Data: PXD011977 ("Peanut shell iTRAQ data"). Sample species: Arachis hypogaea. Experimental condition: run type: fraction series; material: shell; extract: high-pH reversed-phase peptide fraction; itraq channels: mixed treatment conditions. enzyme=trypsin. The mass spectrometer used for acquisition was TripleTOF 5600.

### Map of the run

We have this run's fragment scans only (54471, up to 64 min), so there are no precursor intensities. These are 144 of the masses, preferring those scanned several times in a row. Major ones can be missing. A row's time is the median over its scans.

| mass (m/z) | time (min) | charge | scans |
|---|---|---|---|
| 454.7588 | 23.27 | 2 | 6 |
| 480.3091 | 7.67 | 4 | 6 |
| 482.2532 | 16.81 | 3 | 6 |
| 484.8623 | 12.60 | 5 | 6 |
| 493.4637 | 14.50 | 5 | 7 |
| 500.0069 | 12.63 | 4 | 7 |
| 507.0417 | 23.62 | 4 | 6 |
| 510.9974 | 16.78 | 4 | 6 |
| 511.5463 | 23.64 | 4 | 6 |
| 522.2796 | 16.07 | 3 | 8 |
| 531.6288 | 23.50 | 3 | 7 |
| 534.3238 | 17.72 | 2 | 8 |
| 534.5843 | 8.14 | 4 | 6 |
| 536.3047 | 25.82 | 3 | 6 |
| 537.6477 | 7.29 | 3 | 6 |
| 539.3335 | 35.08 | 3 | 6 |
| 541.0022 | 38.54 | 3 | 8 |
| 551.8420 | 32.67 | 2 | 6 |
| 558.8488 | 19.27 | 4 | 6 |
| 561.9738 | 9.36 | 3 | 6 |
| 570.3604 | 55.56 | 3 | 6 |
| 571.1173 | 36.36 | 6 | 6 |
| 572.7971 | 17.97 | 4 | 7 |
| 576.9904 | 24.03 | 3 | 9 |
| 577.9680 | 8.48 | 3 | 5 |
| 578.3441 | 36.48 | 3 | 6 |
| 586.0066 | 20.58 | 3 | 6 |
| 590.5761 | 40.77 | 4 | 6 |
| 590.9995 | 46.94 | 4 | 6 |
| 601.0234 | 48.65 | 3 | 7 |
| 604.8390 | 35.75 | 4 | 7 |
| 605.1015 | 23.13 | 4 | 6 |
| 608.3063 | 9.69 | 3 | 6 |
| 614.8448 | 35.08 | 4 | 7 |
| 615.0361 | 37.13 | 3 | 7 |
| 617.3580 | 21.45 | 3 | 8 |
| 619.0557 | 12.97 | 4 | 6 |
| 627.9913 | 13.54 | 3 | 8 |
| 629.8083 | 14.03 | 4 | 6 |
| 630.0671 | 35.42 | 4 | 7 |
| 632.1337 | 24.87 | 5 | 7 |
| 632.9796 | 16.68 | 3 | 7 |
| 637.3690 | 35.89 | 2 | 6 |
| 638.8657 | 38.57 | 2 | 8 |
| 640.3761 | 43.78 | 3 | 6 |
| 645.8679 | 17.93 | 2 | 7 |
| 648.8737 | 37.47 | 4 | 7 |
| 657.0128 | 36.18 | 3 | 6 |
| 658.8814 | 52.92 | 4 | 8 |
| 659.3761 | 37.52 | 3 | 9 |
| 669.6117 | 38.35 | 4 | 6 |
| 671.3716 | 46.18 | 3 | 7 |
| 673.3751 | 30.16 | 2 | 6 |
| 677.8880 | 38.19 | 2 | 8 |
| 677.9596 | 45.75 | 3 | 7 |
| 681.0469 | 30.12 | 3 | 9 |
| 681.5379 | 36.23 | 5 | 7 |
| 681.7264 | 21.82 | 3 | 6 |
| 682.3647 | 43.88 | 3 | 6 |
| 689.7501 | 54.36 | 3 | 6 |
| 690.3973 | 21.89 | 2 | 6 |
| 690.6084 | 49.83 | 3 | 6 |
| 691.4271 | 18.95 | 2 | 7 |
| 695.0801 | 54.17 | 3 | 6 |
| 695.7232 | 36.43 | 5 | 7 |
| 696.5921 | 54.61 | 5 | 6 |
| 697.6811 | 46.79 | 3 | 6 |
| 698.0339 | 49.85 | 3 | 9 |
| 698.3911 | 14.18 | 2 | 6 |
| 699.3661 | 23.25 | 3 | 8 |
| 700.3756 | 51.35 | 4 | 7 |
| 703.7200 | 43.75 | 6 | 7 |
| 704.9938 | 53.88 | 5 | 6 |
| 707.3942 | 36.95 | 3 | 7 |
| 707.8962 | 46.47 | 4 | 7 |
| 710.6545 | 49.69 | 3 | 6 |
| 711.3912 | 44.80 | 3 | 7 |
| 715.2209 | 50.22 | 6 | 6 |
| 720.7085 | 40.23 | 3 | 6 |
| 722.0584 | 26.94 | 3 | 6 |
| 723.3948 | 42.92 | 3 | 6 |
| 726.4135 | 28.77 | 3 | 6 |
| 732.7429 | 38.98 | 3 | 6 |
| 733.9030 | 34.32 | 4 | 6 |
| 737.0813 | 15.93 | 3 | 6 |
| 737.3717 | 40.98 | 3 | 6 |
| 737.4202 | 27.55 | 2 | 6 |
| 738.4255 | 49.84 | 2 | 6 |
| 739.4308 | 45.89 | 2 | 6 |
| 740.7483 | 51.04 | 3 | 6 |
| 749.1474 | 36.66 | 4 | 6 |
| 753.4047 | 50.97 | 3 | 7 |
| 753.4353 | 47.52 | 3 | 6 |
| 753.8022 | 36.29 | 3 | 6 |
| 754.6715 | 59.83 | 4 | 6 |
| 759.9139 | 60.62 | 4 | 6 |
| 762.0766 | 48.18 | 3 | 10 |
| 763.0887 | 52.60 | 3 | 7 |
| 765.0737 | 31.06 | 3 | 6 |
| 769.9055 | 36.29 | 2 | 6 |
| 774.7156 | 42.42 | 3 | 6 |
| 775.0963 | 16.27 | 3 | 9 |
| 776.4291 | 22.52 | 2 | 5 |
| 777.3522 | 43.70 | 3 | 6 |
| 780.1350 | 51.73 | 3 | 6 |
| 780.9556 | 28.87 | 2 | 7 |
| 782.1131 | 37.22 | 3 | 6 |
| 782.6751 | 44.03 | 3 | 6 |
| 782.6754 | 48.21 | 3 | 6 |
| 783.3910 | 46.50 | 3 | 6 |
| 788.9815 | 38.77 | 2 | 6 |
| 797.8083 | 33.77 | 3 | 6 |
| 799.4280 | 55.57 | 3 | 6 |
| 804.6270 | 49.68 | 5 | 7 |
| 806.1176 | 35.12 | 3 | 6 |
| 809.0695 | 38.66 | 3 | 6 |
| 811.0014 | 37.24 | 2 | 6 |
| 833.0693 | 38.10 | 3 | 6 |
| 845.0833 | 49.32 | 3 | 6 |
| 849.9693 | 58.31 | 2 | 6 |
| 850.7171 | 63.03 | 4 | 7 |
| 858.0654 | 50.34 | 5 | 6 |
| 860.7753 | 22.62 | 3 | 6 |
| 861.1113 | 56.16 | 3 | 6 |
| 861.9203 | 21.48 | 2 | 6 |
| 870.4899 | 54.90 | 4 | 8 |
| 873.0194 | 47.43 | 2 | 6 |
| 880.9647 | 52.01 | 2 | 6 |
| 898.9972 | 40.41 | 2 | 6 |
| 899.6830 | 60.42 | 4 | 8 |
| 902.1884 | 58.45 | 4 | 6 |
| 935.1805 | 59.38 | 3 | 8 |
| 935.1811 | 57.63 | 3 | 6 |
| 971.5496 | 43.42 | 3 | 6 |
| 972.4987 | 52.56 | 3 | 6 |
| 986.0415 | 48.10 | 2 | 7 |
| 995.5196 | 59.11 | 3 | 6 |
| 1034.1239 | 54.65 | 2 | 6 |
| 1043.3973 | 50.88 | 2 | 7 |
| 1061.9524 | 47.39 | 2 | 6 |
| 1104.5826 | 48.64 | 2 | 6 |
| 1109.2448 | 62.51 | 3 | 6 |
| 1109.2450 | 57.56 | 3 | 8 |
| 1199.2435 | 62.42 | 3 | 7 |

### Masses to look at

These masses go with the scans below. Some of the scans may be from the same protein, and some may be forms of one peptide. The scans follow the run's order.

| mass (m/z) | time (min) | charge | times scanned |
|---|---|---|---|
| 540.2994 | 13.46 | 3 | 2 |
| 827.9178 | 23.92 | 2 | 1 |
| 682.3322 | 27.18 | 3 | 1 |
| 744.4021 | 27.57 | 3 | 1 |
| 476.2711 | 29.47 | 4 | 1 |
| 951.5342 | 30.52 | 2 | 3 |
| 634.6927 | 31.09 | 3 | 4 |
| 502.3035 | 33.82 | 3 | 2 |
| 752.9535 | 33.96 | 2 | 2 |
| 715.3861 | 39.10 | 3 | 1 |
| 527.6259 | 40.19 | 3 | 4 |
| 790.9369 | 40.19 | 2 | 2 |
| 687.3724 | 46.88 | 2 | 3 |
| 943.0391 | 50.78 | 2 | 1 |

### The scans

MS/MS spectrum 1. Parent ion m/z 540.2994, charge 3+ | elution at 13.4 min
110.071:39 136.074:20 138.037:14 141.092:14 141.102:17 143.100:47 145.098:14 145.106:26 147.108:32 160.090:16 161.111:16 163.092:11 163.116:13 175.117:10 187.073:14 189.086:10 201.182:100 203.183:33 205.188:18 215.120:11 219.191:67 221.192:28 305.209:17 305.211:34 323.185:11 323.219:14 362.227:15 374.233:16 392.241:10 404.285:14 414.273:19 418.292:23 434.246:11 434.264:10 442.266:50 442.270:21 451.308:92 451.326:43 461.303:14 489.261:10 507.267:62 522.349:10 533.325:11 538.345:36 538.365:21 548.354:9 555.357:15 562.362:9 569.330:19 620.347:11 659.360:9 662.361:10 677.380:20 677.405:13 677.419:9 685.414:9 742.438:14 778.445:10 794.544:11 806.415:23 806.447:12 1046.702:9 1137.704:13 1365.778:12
ID: [iTRAQ8plex]-SDLGEAGFSK[iTRAQ8plex]
How sure: confident, 99%
Fragment matches: 451.31 y1+, 507.27 b2+, 538.35 y2+, 305.21 whole tag, 806.42 b5+, 677.38 b4+, 742.44 y4+, 620.35 b3+, 392.24 b1+, 489.26 b2-H2O+, 685.41 y3+, 659.36 b4-H2O+

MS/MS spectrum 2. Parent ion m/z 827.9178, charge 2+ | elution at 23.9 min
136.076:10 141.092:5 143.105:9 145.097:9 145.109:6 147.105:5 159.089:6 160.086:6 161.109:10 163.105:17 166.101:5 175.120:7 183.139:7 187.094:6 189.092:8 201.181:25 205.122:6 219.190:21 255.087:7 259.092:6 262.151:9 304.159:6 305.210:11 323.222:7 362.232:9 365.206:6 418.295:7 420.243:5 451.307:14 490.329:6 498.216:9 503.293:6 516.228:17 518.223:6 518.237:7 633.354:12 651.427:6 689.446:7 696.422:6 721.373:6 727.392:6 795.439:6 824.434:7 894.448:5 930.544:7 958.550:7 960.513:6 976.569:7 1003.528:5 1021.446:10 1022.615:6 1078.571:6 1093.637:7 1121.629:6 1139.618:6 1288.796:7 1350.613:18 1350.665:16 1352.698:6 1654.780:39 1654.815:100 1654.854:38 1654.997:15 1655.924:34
ID: unidentified

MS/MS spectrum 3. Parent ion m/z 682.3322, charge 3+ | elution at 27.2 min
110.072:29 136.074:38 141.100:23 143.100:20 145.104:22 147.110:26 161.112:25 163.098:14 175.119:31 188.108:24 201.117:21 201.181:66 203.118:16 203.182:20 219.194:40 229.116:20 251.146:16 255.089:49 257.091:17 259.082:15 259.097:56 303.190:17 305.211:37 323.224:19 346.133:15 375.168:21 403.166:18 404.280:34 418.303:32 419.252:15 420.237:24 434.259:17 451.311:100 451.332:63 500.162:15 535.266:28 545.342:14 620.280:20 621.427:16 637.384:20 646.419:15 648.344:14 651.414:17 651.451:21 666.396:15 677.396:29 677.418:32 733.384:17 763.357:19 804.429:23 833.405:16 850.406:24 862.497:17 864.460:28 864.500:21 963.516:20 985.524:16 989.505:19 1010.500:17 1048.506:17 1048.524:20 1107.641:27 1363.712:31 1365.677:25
ID: [iTRAQ8plex]-DDLDSFPM[Oxidation]AIQESTR
How sure: fairly confident, 90%
Fragment matches: 305.21 whole tag, 175.12 y1+, 535.27 b2+, 420.24 b1+, 850.41 b5+, 804.43 y7+, 733.38 y6+, 1048.51 y9+, 648.34 b3+

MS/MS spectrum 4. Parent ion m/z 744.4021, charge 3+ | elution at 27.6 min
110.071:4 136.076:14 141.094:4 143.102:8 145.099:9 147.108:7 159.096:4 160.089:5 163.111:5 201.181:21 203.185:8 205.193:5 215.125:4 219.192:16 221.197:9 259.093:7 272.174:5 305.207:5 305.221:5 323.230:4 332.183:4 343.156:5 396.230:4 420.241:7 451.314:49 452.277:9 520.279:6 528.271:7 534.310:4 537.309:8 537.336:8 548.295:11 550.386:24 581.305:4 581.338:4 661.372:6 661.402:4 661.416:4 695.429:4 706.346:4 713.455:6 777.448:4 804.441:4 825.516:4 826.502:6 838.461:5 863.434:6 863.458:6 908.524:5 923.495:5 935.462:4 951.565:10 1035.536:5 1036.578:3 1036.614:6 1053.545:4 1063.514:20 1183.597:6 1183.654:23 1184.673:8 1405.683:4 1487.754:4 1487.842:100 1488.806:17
ID: [iTRAQ8plex]-DGALSDAELNDFQVK[iTRAQ8plex] at M+1
How sure: confident, 98%
Fragment matches: 451.31 y1+, 550.39 y2+, 1063.51 b8+, 548.30 b3+, 420.24 b1+, 661.37 b4+, 863.43 b6+, 923.50 y5-NH3+, 825.52 y4+, 1405.68 b11+, 661.42 y3-NH3+, 1036.58 y6-H2O+

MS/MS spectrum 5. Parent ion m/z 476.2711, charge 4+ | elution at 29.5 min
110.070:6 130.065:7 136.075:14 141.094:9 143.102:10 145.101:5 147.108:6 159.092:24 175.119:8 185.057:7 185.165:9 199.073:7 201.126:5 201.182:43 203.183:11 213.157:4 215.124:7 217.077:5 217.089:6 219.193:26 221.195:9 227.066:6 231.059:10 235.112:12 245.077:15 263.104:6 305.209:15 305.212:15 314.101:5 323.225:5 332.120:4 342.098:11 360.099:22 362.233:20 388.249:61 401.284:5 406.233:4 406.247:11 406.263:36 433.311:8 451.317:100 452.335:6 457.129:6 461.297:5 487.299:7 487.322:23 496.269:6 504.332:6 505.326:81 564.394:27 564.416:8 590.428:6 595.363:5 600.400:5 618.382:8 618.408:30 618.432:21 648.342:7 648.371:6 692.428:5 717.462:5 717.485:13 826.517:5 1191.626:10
ID: [iTRAQ8plex]-TVLVDN[Deamidated]EDFLK[iTRAQ8plex]
How sure: leaning, 80%
Next best: [iTRAQ8plex]-TVLVDNEDFLK[iTRAQ8plex] at M+1 [doubtful, 10%]
Fragment matches (top candidate): 451.32 y1+, 505.33 b2+, 406.26 b1+, 618.41 b3+, 564.39 y2+, 487.32 b2-H2O+, 305.21 whole tag, 717.49 b4+, 1191.63 b8+, 590.43 a3+, 600.40 b3-H2O+

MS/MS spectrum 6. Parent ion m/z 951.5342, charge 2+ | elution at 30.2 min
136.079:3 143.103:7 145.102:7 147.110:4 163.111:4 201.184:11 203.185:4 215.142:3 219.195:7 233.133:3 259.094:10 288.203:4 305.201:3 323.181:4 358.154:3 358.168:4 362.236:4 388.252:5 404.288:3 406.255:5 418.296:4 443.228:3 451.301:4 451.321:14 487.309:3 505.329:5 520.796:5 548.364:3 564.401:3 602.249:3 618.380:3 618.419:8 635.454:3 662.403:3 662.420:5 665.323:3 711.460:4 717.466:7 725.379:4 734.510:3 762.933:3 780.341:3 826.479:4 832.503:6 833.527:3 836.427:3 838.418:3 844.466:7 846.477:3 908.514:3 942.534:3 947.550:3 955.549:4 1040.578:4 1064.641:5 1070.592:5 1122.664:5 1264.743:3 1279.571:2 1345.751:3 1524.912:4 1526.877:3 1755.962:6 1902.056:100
ID: [iTRAQ8plex]-TVLVDN[Deamidated]EDFLK[iTRAQ8plex]
How sure: fairly confident, 95%
Fragment matches: 451.32 y1+, 618.42 b3+, 832.50 b5+, 406.26 b1+, 505.33 b2+, 711.46 y3+, 955.55 y5+, 564.40 y2+, 947.55 b6+, 942.53 prec-H2O++, 487.31 b2-H2O+

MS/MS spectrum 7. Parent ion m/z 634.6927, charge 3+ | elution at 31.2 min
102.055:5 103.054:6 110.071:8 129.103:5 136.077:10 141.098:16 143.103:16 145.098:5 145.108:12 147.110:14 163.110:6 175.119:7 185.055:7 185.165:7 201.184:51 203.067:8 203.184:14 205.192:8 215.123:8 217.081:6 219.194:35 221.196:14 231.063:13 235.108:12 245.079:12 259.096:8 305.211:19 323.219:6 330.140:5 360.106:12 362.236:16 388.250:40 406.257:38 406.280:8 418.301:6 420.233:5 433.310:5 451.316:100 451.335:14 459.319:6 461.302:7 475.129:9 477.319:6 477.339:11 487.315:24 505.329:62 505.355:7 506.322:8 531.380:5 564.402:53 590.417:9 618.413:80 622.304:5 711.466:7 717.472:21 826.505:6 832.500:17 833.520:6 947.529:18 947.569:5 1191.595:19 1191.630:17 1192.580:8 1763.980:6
Same neutral mass as scan 6, in a different charge state. The peaks in common include scan 6's b1+, b2+, b3+, b5+, b6+, y1+, y2+ and y3+.
ID: [iTRAQ8plex]-TVLVDN[Deamidated]EDFLK[iTRAQ8plex]
How sure: confident, 99%
Fragment matches: 451.32 y1+, 618.41 b3+, 505.33 b2+, 564.40 y2+, 406.26 b1+, 487.32 b2-H2O+, 717.47 b4+, 305.21 whole tag, 1191.60 b8+, 947.53 b6+, 832.50 b5+, 477.34 a2+, 590.42 a3+, 475.13 int DN[Deamidated]ED, 711.47 y3+, 826.51 y4+, 102.06 imm(E)

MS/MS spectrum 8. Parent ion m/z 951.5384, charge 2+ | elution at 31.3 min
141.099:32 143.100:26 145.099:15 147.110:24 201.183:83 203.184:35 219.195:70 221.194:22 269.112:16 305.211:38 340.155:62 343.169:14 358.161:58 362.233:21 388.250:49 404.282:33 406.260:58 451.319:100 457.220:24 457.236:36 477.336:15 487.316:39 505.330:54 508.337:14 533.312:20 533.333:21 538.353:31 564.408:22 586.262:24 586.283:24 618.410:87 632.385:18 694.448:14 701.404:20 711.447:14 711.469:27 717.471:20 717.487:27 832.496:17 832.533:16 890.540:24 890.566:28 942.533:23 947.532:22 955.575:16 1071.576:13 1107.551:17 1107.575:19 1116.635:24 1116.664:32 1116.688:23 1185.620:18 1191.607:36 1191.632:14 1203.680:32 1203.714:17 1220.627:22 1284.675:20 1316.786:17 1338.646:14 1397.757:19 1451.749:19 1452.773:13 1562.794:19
Same neutral mass as scan 7, in a different charge state and at about the same time. Recurring here: that scan's b3+, b4+, b5+, b6+, b8+, y1+, y2+ and y3+.
ID: [iTRAQ8plex]-TVLVDN[Deamidated]EDFLK[iTRAQ8plex]
How sure: confident, 99%
Fragment matches: 451.32 y1+, 618.41 b3+, 406.26 b1+, 505.33 b2+, 487.32 b2-H2O+, 305.21 whole tag, 1191.61 b8+, 711.47 y3+, 717.49 b4+, 942.53 prec-H2O++, 947.53 b6+, 564.41 y2+, 1284.68 y8+, 1451.75 b10+, 1397.76 y9+, 832.50 b5+, 477.34 a2+, 694.45 y3-NH3+

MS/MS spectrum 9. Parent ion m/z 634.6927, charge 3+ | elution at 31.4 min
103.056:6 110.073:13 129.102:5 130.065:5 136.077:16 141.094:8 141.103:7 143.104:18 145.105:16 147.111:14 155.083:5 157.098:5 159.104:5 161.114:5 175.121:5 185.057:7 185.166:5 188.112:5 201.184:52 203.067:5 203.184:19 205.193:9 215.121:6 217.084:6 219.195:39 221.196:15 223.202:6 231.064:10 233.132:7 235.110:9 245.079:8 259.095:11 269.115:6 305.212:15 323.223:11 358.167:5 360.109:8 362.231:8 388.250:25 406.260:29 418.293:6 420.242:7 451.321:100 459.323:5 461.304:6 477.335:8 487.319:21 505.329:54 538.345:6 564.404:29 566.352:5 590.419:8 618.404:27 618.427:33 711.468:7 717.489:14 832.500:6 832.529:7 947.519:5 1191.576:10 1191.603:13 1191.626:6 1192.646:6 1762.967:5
The same precursor as scan 7 and at about the same time. Shared peaks include scan 7's b3+, b4+, b5+, b6+, b8+, y1+, y2+ and y3+.
ID: [iTRAQ8plex]-TVLVDN[Deamidated]EDFLK[iTRAQ8plex]
How sure: confident, 98%
Fragment matches: 451.32 y1+, 505.33 b2+, 406.26 b1+, 564.40 y2+, 618.40 b3+, 487.32 b2-H2O+, 305.21 whole tag, 717.49 b4+, 1191.60 b8+, 477.34 a2+, 590.42 a3+, 711.47 y3+, 832.50 b5+, 947.52 b6+

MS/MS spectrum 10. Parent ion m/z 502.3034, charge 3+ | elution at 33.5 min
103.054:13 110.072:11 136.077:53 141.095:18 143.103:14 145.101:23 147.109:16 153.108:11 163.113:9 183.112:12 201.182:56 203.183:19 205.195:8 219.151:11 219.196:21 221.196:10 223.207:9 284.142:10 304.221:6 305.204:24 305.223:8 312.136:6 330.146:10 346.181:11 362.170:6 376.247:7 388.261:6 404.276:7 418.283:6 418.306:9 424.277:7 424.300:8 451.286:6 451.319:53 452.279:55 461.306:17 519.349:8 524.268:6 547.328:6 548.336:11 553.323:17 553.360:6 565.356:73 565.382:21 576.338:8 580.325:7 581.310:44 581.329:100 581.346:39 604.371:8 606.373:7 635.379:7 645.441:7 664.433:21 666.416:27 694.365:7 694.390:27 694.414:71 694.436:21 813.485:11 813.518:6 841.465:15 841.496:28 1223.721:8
ID: [iTRAQ8plex]-FELFVNK[iTRAQ8plex]
How sure: confident, 98%
Fragment matches: 581.33 b2+, 565.36 y2+, 694.41 b3+, 452.28 b1+, 451.32 y1+, 666.42 a3+, 664.43 y3+, 553.32 a2+, 841.47 b4+, 548.34 y2-NH3+, 813.49 a4+

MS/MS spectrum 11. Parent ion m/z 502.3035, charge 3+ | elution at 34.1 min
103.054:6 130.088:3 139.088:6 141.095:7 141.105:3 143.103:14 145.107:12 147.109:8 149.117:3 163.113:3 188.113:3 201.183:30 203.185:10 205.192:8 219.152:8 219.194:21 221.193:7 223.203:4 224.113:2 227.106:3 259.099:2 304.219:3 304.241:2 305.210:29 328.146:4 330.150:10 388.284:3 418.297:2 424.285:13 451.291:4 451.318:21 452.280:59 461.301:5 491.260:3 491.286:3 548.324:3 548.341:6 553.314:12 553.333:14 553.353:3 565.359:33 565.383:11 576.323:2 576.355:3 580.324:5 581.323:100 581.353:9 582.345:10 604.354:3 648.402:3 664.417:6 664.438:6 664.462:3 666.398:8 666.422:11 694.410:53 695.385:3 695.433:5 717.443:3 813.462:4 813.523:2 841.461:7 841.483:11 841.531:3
The same precursor as scan 10. Shared peaks include that scan's b1+, b2+, b3+, b4+, y1+, y2+ and y3+.
ID: [iTRAQ8plex]-FELFVNK[iTRAQ8plex]
How sure: confident, 99%
Fragment matches: 581.32 b2+, 452.28 b1+, 694.41 b3+, 565.36 y2+, 451.32 y1+, 553.33 a2+, 424.29 a1+, 841.48 b4+, 666.42 a3+, 664.44 y3+, 548.34 y2-NH3+

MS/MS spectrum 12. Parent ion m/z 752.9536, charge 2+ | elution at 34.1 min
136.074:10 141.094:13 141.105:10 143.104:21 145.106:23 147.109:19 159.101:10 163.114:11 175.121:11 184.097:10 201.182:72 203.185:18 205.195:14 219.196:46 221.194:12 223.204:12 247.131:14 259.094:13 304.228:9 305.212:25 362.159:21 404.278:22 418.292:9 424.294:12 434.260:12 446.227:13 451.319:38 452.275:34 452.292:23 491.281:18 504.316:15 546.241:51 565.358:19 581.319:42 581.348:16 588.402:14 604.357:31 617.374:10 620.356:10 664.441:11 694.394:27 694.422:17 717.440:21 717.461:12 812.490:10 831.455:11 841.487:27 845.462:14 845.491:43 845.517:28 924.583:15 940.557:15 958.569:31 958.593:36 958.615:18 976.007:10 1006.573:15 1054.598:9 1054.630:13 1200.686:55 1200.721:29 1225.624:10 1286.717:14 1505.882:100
Same neutral mass as scan 11, in a different charge state and at about the same time. The peaks in common include scan 11's b1+, b2+, b3+, b4+, y1+, y2+ and y3+.
ID: [iTRAQ8plex]-FELFVNK[iTRAQ8plex]
How sure: confident, 99%
Fragment matches: 581.32 b2+, 451.32 y1+, 452.28 b1+, 841.49 b4+, 305.21 whole tag, 565.36 y2+, 694.42 b3+, 940.56 b5+, 924.58 y5+, 424.29 a1+, 664.44 y3+, 1054.60 b6+

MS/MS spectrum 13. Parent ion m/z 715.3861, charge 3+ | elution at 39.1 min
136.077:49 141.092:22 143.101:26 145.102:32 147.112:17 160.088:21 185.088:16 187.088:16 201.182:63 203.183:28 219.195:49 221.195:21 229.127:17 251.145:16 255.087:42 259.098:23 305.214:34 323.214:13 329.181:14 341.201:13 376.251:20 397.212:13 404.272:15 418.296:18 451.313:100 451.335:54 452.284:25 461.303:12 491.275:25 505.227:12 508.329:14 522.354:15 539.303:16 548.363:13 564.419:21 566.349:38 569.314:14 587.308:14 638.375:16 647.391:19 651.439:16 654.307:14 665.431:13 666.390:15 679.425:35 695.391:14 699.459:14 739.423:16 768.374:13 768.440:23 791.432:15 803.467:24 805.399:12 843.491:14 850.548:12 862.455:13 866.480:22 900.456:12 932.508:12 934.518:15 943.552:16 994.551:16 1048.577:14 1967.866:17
ID: [iTRAQ8plex]-FSVTM[Oxidation]SISQYIDK[iTRAQ8plex] at M+1
How sure: tentative, 55%
Next best: [iTRAQ8plex]-FSVTM[Oxidation]SISQ[Deamidated]YIDK[iTRAQ8plex] [tentative, 40%]
Fragment matches (top candidate): 451.31 y1+, 136.08 imm(Y), 566.35 y2+, 679.43 y3+, 452.28 b1+, 539.30 b2+, 638.38 b3+, 739.42 b4+, 329.18 int ISQ

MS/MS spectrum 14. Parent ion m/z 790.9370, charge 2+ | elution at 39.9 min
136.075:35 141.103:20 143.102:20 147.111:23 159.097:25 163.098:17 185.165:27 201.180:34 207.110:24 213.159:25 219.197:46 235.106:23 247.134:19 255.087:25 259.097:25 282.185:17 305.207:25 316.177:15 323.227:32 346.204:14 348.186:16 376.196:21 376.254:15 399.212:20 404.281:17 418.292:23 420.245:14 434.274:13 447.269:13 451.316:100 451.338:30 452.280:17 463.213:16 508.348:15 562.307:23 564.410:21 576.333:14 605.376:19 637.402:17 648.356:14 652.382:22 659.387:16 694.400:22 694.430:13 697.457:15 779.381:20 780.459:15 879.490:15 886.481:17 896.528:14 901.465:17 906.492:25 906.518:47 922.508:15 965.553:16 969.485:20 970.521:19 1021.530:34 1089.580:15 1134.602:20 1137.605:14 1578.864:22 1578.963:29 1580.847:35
ID: IVSFLDPDGWK[iTRAQ8plex]
How sure: confident, 99%
Fragment matches: 451.32 y1+, 1021.53 y6+, 185.17 a2+, 213.16 b2+, 906.49 y5+, 1134.60 y7+, 282.19 b3-H2O+, 637.40 y2+, 447.27 b4+, 694.43 y3+

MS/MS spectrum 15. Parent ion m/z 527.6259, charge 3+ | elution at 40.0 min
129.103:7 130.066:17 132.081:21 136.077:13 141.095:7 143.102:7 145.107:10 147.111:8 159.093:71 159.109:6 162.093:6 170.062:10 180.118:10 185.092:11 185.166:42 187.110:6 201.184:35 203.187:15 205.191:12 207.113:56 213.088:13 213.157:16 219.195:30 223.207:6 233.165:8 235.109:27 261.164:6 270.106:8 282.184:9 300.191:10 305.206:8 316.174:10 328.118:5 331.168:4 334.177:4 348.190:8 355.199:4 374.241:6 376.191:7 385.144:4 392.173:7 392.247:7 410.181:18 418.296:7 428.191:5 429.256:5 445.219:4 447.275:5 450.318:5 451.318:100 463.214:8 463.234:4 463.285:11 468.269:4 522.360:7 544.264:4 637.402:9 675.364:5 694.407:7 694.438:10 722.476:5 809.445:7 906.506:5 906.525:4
Same neutral mass as scan 14, at another charge and at about the same time. The peaks in common include scan 14's b2+, y1+, y2+ and y5+.
ID: IVSFLDPDGWK[iTRAQ8plex]
How sure: confident, 99%
Fragment matches: 451.32 y1+, 159.09 imm(W), 185.17 a2+, 213.16 b2+, 300.19 b3+, 282.18 b3-H2O+, 637.40 y2+, 463.21 int SFLD, 270.11 int PDG, 348.19 int SFL, 809.45 y4+, 694.41 y3+, 906.51 y5+, 675.36 b6+, 429.26 b4-H2O+, 334.18 int VSF

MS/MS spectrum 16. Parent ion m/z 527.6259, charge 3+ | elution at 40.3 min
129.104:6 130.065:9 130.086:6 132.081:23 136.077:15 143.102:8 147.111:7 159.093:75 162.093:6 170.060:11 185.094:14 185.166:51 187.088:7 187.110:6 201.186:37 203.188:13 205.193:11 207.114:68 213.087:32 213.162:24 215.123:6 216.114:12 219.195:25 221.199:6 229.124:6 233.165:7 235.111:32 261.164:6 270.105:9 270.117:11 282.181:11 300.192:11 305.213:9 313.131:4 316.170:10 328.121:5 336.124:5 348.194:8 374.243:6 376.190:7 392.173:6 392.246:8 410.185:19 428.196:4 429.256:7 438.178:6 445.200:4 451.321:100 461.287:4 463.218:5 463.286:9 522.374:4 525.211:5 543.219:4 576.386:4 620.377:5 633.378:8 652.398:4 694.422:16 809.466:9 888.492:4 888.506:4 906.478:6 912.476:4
ID: IVSFLDPDGWK[iTRAQ8plex]
How sure: tentative, 40%
Fragment matches: 451.32 y1+, 159.09 imm(W), 185.17 a2+, 213.16 b2+, 694.42 y3+, 282.18 b3-H2O+, 300.19 b3+, 305.21 whole tag, 348.19 int SFL, 429.26 b4-H2O+, 463.22 int SFLD, 620.38 y2-NH3+, 888.49 y5-H2O+

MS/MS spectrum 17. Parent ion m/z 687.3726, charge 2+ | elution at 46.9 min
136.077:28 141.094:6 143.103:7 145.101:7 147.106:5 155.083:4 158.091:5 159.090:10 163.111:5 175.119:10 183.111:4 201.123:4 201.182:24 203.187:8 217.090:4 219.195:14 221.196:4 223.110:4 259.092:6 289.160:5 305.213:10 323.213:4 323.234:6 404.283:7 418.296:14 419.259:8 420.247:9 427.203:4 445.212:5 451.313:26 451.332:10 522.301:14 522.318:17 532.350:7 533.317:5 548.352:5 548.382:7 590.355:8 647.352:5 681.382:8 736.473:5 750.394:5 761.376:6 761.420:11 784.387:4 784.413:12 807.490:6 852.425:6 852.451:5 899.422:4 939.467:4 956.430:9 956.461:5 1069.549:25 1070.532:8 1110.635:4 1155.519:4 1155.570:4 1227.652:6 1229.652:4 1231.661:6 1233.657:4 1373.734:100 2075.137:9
ID: [iTRAQ8plex]-LGDFN[Deamidated]SLFR
How sure: fairly confident, 85%
Fragment matches: 1373.73 prec+, 522.30 y4+, 418.30 b1+, 175.12 y1+, 305.21 whole tag, 590.36 b3+, 852.45 b5+, 158.09 y1-NH3+, 956.46 y8+, 784.39 y6+, 939.47 b6+, 899.42 y7+

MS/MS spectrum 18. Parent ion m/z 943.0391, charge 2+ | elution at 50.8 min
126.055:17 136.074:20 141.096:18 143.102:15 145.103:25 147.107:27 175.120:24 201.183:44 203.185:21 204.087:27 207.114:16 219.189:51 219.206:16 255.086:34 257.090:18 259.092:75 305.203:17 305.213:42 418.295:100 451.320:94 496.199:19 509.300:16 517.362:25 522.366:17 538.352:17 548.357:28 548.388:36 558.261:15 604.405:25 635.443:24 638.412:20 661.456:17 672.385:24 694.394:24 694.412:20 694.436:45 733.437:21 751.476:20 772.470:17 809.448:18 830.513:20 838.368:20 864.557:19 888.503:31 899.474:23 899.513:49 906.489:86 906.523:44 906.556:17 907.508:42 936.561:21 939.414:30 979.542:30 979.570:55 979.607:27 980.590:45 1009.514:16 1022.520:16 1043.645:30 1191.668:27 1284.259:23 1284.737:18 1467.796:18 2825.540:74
Compared with scan 14, this peptide measures about 304.20 Da heavier. Shared peaks include scan 14's y1+ and y5+. Moved by the same mass: scan 14's b2+ to 517.36, b4+ to 751.48.
ID: [iTRAQ8plex]-IVSFLDPDGWK[iTRAQ8plex]
How sure: confident, 99%
Fragment matches: 418.30 b1+, 451.32 y1+, 906.49 y5+, 979.57 b6+, 305.21 whole tag, 888.50 y5-H2O+, 1191.67 b8+, 517.36 b2+, 604.41 b3+, 751.48 b4+, 694.41 y3+, 864.56 b5+, 1467.80 y10+, 809.45 y4+

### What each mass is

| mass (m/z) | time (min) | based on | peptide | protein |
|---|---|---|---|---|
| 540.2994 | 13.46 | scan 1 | [iTRAQ8plex]-SDLGEAGFSK[iTRAQ8plex] | Lysine--tRNA ligase (A0A445ENV4) |
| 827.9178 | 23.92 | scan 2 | unknown | - |
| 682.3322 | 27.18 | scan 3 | [iTRAQ8plex]-DDLDSFPM[Oxidation]AIQESTR | Mitochondrial Rho GTPase (A0A6B9V6X6) |
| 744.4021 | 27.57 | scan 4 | [iTRAQ8plex]-DGALSDAELNDFQVK[iTRAQ8plex] at M+1 | Mitochondrial Rho GTPase (A0A6B9V6X6) |
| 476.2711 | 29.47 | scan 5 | [iTRAQ8plex]-TVLVDN[Deamidated]EDFLK[iTRAQ8plex] (uncertain) | Lactoylglutathione lyase (A0A445DJL0) |
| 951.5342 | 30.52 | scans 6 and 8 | [iTRAQ8plex]-TVLVDN[Deamidated]EDFLK[iTRAQ8plex] | Lactoylglutathione lyase (A0A445DJL0) |
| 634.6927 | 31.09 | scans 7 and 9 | [iTRAQ8plex]-TVLVDN[Deamidated]EDFLK[iTRAQ8plex] | Lactoylglutathione lyase (A0A445DJL0) |
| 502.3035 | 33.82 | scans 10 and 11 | [iTRAQ8plex]-FELFVNK[iTRAQ8plex] | Lysine--tRNA ligase (A0A445ENV4) |
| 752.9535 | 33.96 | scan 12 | [iTRAQ8plex]-FELFVNK[iTRAQ8plex] | Lysine--tRNA ligase (A0A445ENV4) |
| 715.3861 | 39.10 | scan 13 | [iTRAQ8plex]-FSVTM[Oxidation]SISQYIDK[iTRAQ8plex] at M+1 (uncertain) | Lysine--tRNA ligase (A0A445ENV4) |
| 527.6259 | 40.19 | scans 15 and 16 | IVSFLDPDGWK[iTRAQ8plex] | Lactoylglutathione lyase (A0A445DJL0) |
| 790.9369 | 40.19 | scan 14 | IVSFLDPDGWK[iTRAQ8plex] | Lactoylglutathione lyase (A0A445DJL0) |
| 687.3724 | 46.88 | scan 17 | [iTRAQ8plex]-LGDFN[Deamidated]SLFR | Mitochondrial Rho GTPase (A0A6B9V6X6) |
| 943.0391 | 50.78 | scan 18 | [iTRAQ8plex]-IVSFLDPDGWK[iTRAQ8plex] | Lactoylglutathione lyase (A0A445DJL0) |

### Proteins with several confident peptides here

- Scans 1, 10, 11, 12 and 13: 3 peptides of Lysine--tRNA ligase (Ahy_A01g001534, A0A445ENV4). These scans cover residues 129-141, 193-202 and 541-547 of its 632 residues.
- Scans 3, 4 and 17: 3 peptides of Mitochondrial Rho GTPase (DS421_19g652850, A0A6B9V6X6). These scans cover residues 214-228, 546-560 and 577-585 of its 671 residues.
- Scans 5, 6, 7, 8, 9, 14, 15 and 18: 2 peptides of Lactoylglutathione lyase (Ahy_A04g021207, A0A445DJL0). These scans cover residues 263-284 of its 287 residues. Scan 16 may belong here too.